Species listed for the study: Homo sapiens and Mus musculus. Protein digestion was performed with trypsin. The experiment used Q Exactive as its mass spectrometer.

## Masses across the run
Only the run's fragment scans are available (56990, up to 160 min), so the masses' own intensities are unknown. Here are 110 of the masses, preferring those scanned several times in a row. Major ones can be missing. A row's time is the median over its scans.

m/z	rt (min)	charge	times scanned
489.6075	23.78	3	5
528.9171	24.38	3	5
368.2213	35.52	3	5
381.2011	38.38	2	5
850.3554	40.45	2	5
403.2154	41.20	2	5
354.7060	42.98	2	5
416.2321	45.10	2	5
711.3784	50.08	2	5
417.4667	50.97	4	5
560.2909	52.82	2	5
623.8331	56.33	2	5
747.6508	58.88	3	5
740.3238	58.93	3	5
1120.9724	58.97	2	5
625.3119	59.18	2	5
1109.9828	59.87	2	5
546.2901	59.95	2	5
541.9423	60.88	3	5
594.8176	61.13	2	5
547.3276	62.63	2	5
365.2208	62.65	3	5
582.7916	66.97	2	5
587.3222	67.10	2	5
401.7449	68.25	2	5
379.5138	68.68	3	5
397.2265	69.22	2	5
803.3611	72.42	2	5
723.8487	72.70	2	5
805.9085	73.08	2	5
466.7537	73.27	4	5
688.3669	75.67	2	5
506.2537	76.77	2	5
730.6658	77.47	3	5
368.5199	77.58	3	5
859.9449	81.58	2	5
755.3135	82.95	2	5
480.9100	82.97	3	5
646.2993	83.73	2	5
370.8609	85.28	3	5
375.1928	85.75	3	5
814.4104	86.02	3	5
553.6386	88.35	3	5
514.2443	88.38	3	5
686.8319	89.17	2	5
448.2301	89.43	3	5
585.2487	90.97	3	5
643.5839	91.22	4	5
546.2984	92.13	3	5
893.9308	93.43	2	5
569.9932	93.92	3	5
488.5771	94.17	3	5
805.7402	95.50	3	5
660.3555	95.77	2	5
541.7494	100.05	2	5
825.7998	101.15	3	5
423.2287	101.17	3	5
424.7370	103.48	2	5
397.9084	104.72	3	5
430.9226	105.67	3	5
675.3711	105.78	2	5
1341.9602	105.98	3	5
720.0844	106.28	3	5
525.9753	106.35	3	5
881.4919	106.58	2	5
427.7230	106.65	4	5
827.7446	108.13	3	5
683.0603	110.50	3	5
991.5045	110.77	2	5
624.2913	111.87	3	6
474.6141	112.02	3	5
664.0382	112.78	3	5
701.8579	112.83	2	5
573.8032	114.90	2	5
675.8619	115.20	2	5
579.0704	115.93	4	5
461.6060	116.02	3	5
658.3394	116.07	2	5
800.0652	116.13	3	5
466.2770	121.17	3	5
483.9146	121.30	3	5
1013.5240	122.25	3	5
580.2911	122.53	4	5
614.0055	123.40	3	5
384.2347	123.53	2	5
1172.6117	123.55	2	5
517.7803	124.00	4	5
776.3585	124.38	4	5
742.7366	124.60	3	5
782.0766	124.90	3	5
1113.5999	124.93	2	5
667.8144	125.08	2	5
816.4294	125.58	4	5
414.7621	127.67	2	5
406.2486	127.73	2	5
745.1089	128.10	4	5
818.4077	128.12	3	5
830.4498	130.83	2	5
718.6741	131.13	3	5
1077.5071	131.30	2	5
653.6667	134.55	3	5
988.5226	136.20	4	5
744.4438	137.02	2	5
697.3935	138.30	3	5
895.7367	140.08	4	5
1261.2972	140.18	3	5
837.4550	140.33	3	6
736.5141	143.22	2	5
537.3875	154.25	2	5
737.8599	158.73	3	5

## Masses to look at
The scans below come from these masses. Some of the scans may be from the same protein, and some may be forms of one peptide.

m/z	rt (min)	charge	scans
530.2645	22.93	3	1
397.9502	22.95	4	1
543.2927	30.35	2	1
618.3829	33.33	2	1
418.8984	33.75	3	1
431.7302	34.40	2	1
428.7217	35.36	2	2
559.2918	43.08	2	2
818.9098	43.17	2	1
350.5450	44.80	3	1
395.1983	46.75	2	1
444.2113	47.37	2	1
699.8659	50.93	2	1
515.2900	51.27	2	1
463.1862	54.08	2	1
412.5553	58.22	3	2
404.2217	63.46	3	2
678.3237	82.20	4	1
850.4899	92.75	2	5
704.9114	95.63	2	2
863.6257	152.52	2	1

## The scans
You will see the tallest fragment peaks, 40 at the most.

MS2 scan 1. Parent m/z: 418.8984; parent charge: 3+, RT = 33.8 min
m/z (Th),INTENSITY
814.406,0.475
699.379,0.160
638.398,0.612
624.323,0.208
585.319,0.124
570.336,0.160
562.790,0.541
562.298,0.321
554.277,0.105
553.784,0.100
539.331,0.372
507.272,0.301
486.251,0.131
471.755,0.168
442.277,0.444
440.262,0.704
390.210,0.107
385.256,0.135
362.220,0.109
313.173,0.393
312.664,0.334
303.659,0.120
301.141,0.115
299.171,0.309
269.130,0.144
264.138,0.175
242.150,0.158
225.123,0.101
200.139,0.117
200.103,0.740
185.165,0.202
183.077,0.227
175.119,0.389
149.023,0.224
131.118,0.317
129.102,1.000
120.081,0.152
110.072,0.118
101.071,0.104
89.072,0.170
What each peak is:
101.071 Q immonium
175.119 y1
225.123 b2-NH3
242.150 b2
385.256 y3
442.277 y4
471.755 y8 2+
507.272 y9 2+
562.298 y10-H2O 2+
562.790 y10-NH3 2+
570.336 y5
699.379 y6
814.406 y7
Likeliest peptide: LQAKDEQGPIR
Probability: 99%
Alternative assignments: -

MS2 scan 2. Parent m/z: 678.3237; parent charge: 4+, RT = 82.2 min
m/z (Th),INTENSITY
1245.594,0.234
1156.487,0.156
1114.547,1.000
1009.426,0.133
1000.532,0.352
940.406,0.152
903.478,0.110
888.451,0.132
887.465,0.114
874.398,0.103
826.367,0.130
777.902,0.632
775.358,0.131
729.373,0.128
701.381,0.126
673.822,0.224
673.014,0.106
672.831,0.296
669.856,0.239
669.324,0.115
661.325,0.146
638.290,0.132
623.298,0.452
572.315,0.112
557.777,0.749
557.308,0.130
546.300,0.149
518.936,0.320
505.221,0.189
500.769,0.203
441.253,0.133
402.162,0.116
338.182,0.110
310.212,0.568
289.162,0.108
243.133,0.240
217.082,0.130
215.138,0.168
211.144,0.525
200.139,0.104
What each peak is:
211.144 internal PL
215.138 internal EI-CO
217.082 internal TN(deam)
243.133 internal EI
289.162 y2
310.212 internal PLV
338.182 b3
441.253 internal PLVM
505.221 b10-H2O 2+
518.936 y13 3+
546.300 y4
557.777 y9 2+
623.298 y10 2+
661.325 y5
672.831 y11 2+
673.822 precursor-H2O 4+
729.373 y12 2+
777.902 y13 2+
826.367 b8
888.451 y7
940.406 b9
1009.426 b10-H2O
1114.547 y9
1156.487 b11
1245.594 y10
Likeliest peptide: SLHTNTN(deam)GNSEPLVMPEINDKENR
Probability: 75%
Alternative assignments: SLHTN(deam)TNGNSEPLVMPEINDKENR (15%)
Too few site-determining ions to place the modification firmly.

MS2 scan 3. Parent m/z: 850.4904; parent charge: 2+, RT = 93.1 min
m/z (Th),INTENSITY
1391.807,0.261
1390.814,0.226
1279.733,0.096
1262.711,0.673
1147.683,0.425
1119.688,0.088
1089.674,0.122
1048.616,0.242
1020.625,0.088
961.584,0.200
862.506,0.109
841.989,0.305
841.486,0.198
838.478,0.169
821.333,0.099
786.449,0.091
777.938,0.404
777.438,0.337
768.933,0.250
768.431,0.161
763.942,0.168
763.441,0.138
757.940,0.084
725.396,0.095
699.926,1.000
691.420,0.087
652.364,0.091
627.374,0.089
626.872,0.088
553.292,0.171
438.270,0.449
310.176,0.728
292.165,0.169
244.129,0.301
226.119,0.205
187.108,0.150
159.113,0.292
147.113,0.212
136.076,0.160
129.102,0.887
What each peak is:
129.102 y1-H2O
136.076 Y immonium
147.113 y1
159.113 a2
187.108 b2
244.129 internal DK
292.165 y2-H2O
310.176 y2
438.270 y3
553.292 y4
652.364 y5
691.420 y12-NH3 2+
699.926 y12 2+
725.396 b7
768.431 b14-H2O 2+
768.933 b14-H2O 2+ M+1
777.438 b14 2+
777.938 b14 2+ M+1
838.478 b8
841.486 precursor-H2O 2+
841.989 precursor-H2O 2+ M+1
862.506 y7
1020.625 a10
1048.616 b10
1119.688 a11
1147.683 b11
1262.711 b12
1390.814 b13
1391.807 b13 M+1
Likeliest peptide: SVDGPIRLPIVDKYK
Probability: 99%
Alternative assignments: -

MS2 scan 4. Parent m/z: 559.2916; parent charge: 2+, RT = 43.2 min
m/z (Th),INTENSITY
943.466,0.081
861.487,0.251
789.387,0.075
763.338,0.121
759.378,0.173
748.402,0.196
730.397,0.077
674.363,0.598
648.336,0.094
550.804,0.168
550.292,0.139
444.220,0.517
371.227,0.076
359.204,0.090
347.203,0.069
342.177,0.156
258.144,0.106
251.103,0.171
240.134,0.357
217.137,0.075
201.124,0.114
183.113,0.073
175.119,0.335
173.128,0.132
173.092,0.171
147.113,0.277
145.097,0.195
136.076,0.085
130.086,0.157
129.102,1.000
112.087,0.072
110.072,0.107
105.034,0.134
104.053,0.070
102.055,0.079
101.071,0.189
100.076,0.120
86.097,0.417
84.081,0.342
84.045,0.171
What each peak is:
112.087 R-NH3 immonium
145.097 a2
173.092 b2
175.119 y1
342.177 y3-NH3
359.204 y3
444.220 b4
550.292 precursor-H2O 2+
674.363 y6
759.378 b7
789.387 y7
943.466 b9
Likeliest peptide: ATRDPFAPSR
Probability: 99%
Alternative assignments: -

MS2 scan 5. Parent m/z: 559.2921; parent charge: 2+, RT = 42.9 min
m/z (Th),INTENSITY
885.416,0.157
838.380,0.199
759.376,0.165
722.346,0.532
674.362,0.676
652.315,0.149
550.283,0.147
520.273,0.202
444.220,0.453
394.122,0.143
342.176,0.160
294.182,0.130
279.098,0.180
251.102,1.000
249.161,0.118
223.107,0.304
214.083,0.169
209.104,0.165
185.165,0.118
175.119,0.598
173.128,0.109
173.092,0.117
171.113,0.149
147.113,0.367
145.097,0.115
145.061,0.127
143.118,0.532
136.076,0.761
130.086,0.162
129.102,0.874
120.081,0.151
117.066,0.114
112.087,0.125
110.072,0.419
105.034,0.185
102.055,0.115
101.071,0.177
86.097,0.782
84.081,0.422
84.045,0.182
Same precursor as scan 4 and at about the same time. Shared peaks include that scan's b2, b4, b7, y1 and y6.
What each peak is:
112.087 R-NH3 immonium
120.081 F immonium
145.097 a2
173.092 b2
175.119 y1
342.176 y3-NH3
444.220 b4
550.283 precursor-H2O 2+
674.362 y6
759.376 b7
Likeliest peptide: ATRDPFAPSR
Probability: 90%
Alternative assignments: -

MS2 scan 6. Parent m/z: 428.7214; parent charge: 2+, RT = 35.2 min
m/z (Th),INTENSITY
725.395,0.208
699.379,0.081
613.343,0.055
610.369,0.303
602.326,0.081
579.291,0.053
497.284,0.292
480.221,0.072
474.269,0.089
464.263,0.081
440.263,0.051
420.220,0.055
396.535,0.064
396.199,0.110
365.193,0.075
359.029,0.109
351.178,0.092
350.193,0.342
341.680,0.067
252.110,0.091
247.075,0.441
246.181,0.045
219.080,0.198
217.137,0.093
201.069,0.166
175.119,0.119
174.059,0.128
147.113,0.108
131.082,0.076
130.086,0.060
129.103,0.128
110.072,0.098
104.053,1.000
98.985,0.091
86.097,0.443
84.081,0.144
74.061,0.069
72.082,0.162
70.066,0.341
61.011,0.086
What each peak is:
72.082 V immonium
84.081 K-NH3 immonium
86.097 L/I immonium
104.053 M immonium
110.072 H immonium
129.103 y1-H2O
130.086 y1-NH3
147.113 y1
219.080 a2
246.181 y2
247.075 b2
252.110 internal GGH
351.178 internal GGHV
365.193 internal LGGH
440.263 y4
497.284 y5
610.369 y6
725.395 y7
Likeliest peptide: MDLGGHVK
Probability: 99%
Alternative assignments: -

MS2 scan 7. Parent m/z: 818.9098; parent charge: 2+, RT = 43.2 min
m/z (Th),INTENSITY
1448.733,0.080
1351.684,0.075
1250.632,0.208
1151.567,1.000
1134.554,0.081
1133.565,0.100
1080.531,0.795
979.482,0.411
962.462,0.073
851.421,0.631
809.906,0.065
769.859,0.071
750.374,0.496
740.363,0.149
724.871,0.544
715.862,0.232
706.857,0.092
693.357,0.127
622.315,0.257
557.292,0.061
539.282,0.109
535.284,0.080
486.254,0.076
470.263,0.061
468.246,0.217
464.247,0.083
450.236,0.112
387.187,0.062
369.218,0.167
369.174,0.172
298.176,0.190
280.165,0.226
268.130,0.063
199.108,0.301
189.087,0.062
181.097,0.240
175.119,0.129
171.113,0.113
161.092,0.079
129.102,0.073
What each peak is:
161.092 a2
171.113 internal VA
175.119 y1
181.097 internal PT-H2O
189.087 b2
199.108 internal PT
268.130 b3-H2O
280.165 internal PTV-H2O
298.176 internal PTV
369.174 b4-H2O
387.187 b4
464.247 y4
468.246 b5-H2O
470.263 internal PTVAT
486.254 b5
535.284 y5
539.282 b6-H2O
557.292 b6
622.315 y6
693.357 y7
715.862 y15-H2O 2+
724.871 y15 2+
750.374 y8
809.906 precursor-H2O 2+
851.421 y9
962.462 y10-NH3
979.482 y10
1080.531 y11
1133.565 y12-H2O
1151.567 y12
1250.632 y13
1351.684 y14
1448.733 y15
Likeliest peptide: TSPTVATQTGASATSTR
Probability: 99%
Alternative assignments: -

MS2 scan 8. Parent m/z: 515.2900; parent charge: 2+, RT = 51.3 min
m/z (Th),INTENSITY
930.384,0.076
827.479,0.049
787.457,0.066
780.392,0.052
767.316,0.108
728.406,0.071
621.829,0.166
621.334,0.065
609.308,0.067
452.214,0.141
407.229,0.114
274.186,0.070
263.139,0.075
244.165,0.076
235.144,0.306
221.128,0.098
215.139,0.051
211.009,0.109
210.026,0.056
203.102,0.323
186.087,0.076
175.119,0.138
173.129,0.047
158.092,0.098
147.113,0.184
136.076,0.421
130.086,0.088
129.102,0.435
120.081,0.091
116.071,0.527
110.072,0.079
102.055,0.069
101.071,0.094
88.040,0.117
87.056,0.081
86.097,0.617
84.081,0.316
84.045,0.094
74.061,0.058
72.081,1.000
What each peak is:
72.081 V immonium
84.081 K-NH3 immonium
86.097 L/I immonium
110.072 H immonium
116.071 y1
136.076 Y immonium
203.102 y2
235.144 internal YV-CO
263.139 internal YV
728.406 b6
827.479 b7
Likeliest peptide: KHLSYVVSP
Probability: 90%
Alternative assignments: -

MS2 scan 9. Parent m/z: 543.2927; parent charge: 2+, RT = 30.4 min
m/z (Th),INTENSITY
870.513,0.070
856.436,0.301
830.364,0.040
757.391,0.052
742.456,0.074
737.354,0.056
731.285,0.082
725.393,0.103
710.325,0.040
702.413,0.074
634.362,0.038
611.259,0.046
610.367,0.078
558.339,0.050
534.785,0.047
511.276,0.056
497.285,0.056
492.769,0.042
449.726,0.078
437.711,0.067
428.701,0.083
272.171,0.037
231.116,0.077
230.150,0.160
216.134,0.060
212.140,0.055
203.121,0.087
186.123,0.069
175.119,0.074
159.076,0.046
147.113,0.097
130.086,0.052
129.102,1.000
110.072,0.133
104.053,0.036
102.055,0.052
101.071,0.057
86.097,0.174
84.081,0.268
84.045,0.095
Compared with scan 6, the neutral mass is about 229.14 Da heavier. The peaks in common include scan 6's y1, y5, y6 and y7.
What each peak is:
84.081 K-NH3 immonium
86.097 L/I immonium
104.053 M immonium
110.072 H immonium
129.102 y1-H2O
130.086 y1-NH3
147.113 y1
212.140 b2-H2O
230.150 b2
492.769 y9 2+
497.285 y5
534.785 precursor-NH3 2+
610.367 y6
725.393 y7
856.436 y8
Likeliest peptide: TKMDLGGHVK
Probability: 99%
Alternative assignments: -

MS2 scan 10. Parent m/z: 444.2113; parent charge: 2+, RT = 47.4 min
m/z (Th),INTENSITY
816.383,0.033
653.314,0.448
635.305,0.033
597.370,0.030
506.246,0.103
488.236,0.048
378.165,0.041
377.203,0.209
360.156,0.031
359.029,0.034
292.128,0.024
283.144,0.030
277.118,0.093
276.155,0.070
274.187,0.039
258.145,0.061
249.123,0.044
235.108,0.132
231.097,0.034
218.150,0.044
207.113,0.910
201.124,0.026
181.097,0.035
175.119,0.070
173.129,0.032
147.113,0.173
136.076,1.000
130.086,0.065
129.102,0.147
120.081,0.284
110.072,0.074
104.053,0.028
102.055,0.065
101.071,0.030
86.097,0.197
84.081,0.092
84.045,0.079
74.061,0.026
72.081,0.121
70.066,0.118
What each peak is:
74.061 T immonium
84.045 E-H2O immonium
84.081 K-NH3 immonium
102.055 E immonium
120.081 F immonium
129.102 y1-H2O
130.086 y1-NH3
136.076 Y immonium
147.113 y1
207.113 a2
231.097 internal ET
235.108 b2
249.123 internal FE-CO
258.145 y2-H2O
276.155 y2
277.118 internal FE
360.156 internal FET-H2O
377.203 y3
378.165 internal FET
488.236 y4-H2O
506.246 y4
635.305 y5-H2O
653.314 y5
816.383 y6
Likeliest peptide: AYFETEK
Probability: 99%
Alternative assignments: -

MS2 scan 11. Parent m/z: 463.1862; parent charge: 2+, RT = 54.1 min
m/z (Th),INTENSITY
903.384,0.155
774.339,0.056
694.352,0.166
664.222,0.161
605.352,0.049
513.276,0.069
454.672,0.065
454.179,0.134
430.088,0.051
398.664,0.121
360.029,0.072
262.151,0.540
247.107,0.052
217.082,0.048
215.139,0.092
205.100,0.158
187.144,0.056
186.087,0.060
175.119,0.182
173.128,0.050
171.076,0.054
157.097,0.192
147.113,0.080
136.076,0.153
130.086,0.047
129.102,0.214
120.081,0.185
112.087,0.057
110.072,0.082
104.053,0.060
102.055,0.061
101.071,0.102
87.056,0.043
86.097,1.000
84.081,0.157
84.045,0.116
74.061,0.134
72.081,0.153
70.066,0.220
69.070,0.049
What each peak is:
74.061 T immonium
84.045 Q-NH3 immonium
101.071 a1
104.053 M immonium
112.087 R-NH3 immonium
175.119 y1
186.087 b2
262.151 y2
454.179 precursor-H2O 2+
454.672 precursor-NH3 2+
664.222 b6
Likeliest peptide: QGDM(ox)TDSR
Probability: 90%
Alternative assignments: -

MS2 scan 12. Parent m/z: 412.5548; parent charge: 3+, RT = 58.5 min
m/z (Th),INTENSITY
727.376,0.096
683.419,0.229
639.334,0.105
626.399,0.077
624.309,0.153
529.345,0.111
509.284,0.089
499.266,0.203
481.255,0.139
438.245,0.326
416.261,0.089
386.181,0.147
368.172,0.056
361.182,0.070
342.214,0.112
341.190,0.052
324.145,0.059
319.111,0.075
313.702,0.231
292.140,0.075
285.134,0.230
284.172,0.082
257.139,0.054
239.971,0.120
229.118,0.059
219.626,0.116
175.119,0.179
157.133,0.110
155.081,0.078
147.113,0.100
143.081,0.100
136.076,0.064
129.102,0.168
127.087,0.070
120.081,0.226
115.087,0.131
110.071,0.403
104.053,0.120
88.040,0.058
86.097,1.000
What each peak is:
86.097 L/I immonium
88.040 D immonium
110.071 H immonium
120.081 F immonium
127.087 internal PG-CO
129.102 y1-H2O
147.113 y1
155.081 internal PG
219.626 y4 2+
229.118 internal LD
257.139 a2
284.172 y2
285.134 b2
292.140 internal PGH
341.190 y3
368.172 b3-H2O
386.181 b3
438.245 y4
481.255 b4-H2O
499.266 b4
509.284 y5
624.309 y6
727.376 b6
Likeliest peptide: HFTILDAPGHK
Probability: 99%
Alternative assignments: -

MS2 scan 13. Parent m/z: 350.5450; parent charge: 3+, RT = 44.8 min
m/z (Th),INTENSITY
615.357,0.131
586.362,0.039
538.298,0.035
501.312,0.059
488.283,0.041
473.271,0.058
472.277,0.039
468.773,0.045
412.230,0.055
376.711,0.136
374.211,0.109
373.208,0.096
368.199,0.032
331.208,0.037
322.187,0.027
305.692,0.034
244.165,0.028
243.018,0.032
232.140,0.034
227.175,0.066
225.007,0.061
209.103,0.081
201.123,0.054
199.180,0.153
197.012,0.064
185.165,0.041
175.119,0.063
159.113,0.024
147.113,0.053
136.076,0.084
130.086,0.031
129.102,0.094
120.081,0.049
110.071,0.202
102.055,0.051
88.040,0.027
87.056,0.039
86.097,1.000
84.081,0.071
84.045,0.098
What each peak is:
86.097 L/I immonium
87.056 N immonium
110.071 H immonium
175.119 y1
199.180 a2
209.103 internal AH
227.175 b2
232.140 y2
322.187 internal LAH
331.208 y3
368.199 y7-NH3 2+
376.711 y7 2+
412.230 y8 2+
468.773 y9 2+
501.312 y5
615.357 y6
Likeliest peptide: ILAHNGLVGR
Probability: 99%
Alternative assignments: -

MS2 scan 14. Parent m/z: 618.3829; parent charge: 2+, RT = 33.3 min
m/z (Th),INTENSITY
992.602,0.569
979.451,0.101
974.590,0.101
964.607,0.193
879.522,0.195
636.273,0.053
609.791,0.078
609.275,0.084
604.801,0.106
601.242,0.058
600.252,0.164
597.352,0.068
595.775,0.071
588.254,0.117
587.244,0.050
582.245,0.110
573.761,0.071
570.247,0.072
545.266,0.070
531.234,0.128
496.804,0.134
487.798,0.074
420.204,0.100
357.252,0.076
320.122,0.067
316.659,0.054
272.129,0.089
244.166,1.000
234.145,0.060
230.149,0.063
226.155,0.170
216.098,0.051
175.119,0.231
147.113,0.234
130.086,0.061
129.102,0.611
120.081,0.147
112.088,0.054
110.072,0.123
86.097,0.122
What each peak is:
86.097 L/I immonium
112.088 R-NH3 immonium
129.102 y1-H2O
130.086 y1-NH3
147.113 y1
226.155 y2-H2O
244.166 y2
357.252 y3
487.798 b10-H2O 2+
496.804 b10 2+
597.352 b6
879.522 b9
964.607 a10
974.590 b10-H2O
992.602 b10
Likeliest peptide: AAALRNPGKIPK
Probability: 90%
Alternative assignments: -

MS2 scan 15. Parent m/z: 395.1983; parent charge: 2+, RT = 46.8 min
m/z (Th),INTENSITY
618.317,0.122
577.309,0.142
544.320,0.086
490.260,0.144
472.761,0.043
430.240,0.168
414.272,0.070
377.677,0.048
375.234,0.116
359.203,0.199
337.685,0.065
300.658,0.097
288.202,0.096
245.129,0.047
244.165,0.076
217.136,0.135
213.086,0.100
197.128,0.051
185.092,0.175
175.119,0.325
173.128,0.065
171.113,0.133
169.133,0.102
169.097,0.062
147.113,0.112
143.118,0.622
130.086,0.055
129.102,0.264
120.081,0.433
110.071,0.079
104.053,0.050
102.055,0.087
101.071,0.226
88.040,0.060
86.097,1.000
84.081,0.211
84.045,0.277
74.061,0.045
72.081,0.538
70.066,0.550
What each peak is:
70.066 P immonium
88.040 a1
120.081 F immonium
175.119 y1
185.092 a2
213.086 b2
337.685 y6 2+
359.203 y3
430.240 y4
577.309 y5
Likeliest peptide: DPFAPSR
Probability: 99%
Alternative assignments: -

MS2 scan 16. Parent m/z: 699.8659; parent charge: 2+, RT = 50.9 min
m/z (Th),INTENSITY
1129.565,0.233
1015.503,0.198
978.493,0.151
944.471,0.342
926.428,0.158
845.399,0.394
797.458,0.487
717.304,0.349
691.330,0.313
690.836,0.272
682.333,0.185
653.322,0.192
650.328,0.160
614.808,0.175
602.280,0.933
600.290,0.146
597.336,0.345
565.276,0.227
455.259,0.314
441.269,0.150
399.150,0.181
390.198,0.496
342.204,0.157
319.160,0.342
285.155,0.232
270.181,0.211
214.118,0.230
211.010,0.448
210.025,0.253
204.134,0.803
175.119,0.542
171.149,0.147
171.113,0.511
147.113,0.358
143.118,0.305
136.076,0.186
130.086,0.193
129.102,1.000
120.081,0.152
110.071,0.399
What each peak is:
129.102 y1-H2O
130.086 y1-NH3
143.118 a2
147.113 y1
171.113 b2
204.134 y2
214.118 internal VN
270.181 b3
285.155 internal VNA
319.160 y3
390.198 y4
399.150 internal DPDA
455.259 b5
565.276 y11 2+
602.280 y6
614.808 y12 2+
717.304 y7
797.458 b8
845.399 y8
944.471 y9
1015.503 y10
1129.565 y11
Likeliest peptide: GIVNAVKDPDAN(deam)GK
Probability: 99%
Alternative assignments: -

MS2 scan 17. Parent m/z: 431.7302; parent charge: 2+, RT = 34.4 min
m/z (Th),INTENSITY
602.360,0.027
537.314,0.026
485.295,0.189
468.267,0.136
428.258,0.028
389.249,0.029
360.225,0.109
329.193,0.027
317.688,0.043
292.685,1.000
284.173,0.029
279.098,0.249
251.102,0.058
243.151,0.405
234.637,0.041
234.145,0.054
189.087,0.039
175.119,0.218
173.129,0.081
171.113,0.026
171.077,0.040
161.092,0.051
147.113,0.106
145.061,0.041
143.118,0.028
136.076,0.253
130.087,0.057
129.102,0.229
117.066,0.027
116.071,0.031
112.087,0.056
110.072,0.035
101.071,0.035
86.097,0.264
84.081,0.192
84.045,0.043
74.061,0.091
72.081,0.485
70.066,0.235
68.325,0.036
What each peak is:
70.066 P immonium
72.081 V immonium
112.087 R-NH3 immonium
136.076 Y immonium
175.119 y1
234.637 y4-NH3 2+
243.151 y4 2+
251.102 a2
279.098 b2
284.173 y5-NH3 2+
292.685 y5 2+
468.267 y4-NH3
485.295 y4
Likeliest peptide: YDVPGRR
Probability: 80%
Alternative assignments: -

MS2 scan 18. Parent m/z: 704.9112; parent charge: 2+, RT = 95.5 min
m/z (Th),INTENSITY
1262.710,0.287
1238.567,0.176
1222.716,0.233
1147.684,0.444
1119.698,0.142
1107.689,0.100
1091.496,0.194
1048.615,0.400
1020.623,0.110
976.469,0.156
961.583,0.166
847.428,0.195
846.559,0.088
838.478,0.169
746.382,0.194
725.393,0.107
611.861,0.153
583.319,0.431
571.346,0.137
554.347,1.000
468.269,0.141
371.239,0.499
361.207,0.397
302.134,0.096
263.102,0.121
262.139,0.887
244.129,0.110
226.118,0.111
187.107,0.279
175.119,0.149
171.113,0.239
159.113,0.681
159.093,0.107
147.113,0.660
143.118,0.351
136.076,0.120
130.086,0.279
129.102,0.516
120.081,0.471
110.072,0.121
Relative to scan 3, this peptide measures about 291.16 Da lighter. Recurring here: scan 3's b2, b7, b8, b10, b11, b12 and y1. Moved by the same mass, divided by the ion's charge: scan 3's y4 to 262.139 (y2 here), y5 to 361.207 (y3 here), y7 to 571.346 (y5 here), y12 2+ to 554.347 (y10 2+ here).
What each peak is:
129.102 y1-H2O
130.086 y1-NH3
147.113 y1
159.113 a2
187.107 b2
244.129 y2-H2O
262.139 y2
302.134 b3
361.207 y3
468.269 b9 2+
554.347 y10 2+
571.346 y5
611.861 y11 2+
725.393 b7
838.478 b8
1020.623 a10
1048.615 b10
1107.689 y10
1147.684 b11
1222.716 y11
1262.710 b12
Likeliest peptide: SVDGPIRLPIVDK
Probability: 99%
Alternative assignments: -

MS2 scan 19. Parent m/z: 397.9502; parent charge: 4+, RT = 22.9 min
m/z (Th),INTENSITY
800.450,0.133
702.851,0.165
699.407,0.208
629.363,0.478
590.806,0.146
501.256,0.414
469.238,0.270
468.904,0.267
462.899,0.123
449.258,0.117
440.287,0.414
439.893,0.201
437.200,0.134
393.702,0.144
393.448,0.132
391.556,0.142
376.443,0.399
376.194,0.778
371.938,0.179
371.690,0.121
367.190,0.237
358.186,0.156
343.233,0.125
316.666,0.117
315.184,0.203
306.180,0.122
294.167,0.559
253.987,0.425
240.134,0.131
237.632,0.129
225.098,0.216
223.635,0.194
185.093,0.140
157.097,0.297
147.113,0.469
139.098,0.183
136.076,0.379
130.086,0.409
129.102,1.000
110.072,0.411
What each peak is:
110.072 H immonium
129.102 y1-H2O
130.086 y1-NH3
136.076 Y immonium
147.113 y1
157.097 a2
185.093 b2
306.180 y5-H2O 2+
315.184 y5 2+
376.194 y12 4+
376.443 y12 4+ M+1
393.448 precursor-H2O 4+
393.702 precursor-H2O 4+ M+1
439.893 y10 3+
468.904 y11 3+
469.238 y11 3+ M+1
501.256 y12 3+
590.806 y9 2+
629.363 y5
702.851 y11 2+
Likeliest peptide: SPSHMEKYPQKEK
Probability: 99%
Alternative assignments: -
Apparently also in the isolation window: RHPTGTTPPVK, charge 3, m/z 397.56; its peaks: b2 294.167, y3 343.233, y4 440.287, y7 699.407, y8 800.450

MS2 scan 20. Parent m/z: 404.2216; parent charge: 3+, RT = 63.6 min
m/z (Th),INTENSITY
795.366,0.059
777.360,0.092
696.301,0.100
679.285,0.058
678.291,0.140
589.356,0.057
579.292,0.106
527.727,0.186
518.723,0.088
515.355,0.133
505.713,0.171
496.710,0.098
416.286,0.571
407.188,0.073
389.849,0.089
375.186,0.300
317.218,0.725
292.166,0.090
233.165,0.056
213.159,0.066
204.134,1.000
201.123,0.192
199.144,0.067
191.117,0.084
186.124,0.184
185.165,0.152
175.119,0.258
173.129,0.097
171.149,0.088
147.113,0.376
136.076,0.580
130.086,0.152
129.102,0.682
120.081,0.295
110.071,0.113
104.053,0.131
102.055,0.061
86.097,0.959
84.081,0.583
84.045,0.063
What each peak is:
84.081 K-NH3 immonium
86.097 L/I immonium
104.053 M immonium
129.102 y1-H2O
130.086 y1-NH3
136.076 Y immonium
147.113 y1
171.149 internal VV-CO
173.129 internal TV-CO
185.165 internal VL-CO
186.124 y2-H2O
199.144 internal VV
201.123 internal TV
204.134 y2
213.159 internal VL
292.166 b2
317.218 y3
407.188 b3
416.286 y4
515.355 y5
678.291 b6-H2O
696.301 b6
777.360 b7-H2O
795.366 b7
Likeliest peptide: YKDMGTVVLGK
Probability: 99%
Alternative assignments: -

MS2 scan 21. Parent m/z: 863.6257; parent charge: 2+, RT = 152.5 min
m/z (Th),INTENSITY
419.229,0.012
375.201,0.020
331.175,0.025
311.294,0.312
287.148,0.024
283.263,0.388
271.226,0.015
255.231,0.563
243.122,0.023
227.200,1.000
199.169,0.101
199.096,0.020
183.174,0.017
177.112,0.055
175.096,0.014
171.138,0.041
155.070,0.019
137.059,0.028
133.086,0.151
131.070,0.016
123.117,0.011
What each peak is: no ion series assigned
Likeliest peptide: none found

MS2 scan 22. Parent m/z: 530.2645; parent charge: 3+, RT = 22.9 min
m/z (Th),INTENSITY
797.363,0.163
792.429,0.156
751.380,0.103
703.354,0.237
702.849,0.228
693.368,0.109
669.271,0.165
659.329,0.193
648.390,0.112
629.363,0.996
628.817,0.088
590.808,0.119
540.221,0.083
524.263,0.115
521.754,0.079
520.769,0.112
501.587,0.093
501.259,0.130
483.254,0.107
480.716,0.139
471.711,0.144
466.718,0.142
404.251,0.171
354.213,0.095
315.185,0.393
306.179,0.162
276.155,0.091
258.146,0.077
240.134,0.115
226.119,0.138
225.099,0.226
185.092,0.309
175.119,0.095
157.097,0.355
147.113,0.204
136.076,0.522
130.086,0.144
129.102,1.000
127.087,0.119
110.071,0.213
Same neutral mass as scan 19, in a different charge state and at about the same time. Shared peaks include that scan's b2, y1, y5, y5 2+, y9 2+ and y11 2+.
What each peak is:
110.071 H immonium
129.102 y1-H2O
130.086 y1-NH3
136.076 Y immonium
147.113 y1
157.097 a2
185.092 b2
225.099 internal SH
226.119 internal PQ
258.146 y2-H2O
276.155 y2
306.179 y5-H2O 2+
315.185 y5 2+
354.213 internal PQK
404.251 y3
471.711 b8-H2O 2+
480.716 b8 2+
483.254 internal PQKE
524.263 precursor-H2O 3+
540.221 b5
590.808 y9 2+
629.363 y5
659.329 y10 2+
669.271 b6
702.849 y11 2+
703.354 y11 2+ M+1
751.380 y12 2+
792.429 y6
797.363 b7
Likeliest peptide: SPSHMEKYPQKEK
Probability: 99%
Alternative assignments: -

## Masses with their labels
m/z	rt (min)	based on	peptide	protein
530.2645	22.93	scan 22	SPSHMEKYPQKEK	CRYBG1
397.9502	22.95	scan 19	SPSHMEKYPQKEK	CRYBG1
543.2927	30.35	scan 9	TKMDLGGHVK	ERRFI1
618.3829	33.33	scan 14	AAALRNPGKIPK	SCYL1
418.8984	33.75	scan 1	LQAKDEQGPIR	SCYL1
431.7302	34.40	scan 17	YDVPGRR (uncertain)	ERRFI1, if the peptide is right
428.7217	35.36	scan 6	MDLGGHVK	ERRFI1
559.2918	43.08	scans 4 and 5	ATRDPFAPSR	SCYL1
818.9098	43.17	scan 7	TSPTVATQTGASATSTR	FAM117B
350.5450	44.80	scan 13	ILAHNGLVGR	IGF2BP2
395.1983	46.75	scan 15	DPFAPSR	SCYL1
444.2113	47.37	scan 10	AYFETEK	GSPT1 (or a close relative)
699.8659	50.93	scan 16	GIVNAVKDPDAN(deam)GK	NDUFA9
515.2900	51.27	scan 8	KHLSYVVSP	ERRFI1
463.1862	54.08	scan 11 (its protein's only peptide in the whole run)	QGDM(ox)TDSR	TRDMT1 (rests on one peptide)
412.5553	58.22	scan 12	HFTILDAPGHK	GSPT1 (or a close relative)
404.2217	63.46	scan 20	YKDMGTVVLGK	GSPT1 (or a close relative)
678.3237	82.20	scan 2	SLHTNTN(deam)GNSEPLVMPEINDKENR (site uncertain)	CRYBG1
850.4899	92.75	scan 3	SVDGPIRLPIVDKYK	GSPT1
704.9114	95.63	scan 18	SVDGPIRLPIVDK	GSPT1
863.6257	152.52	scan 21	not assigned	-

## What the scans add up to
- Scans 1, 4, 5, 14 and 15: 4 peptides of N-terminal kinase-like protein (SCYL1, Q96KG9). These scans cover residues 223-234, 435-445 and 475-484 of its 808 residues.
- Scans 2, 19 and 22: 2 peptides of Beta/gamma crystallin domain-containing protein 1 (CRYBG1, Q9Y4K1). These scans cover residues 1202-1225 and 1326-1338 of its 2131 residues.
- Scans 3, 10, 12, 18 and 20: 5 peptides of Eukaryotic peptide chain release factor GTP-binding subunit ERF3A (GSPT1, P15170). These scans cover residues 145-151, 153-163 and 297-320 of its 499 residues. 3 of the peptides could also come from a close relative.
- Scans 6, 8 and 9: 3 peptides of ERBB receptor feedback inhibitor 1 (ERRFI1, Q9UJM3). These scans cover residues 443-452 and 454-462 of its 462 residues. Scan 17 may belong here too.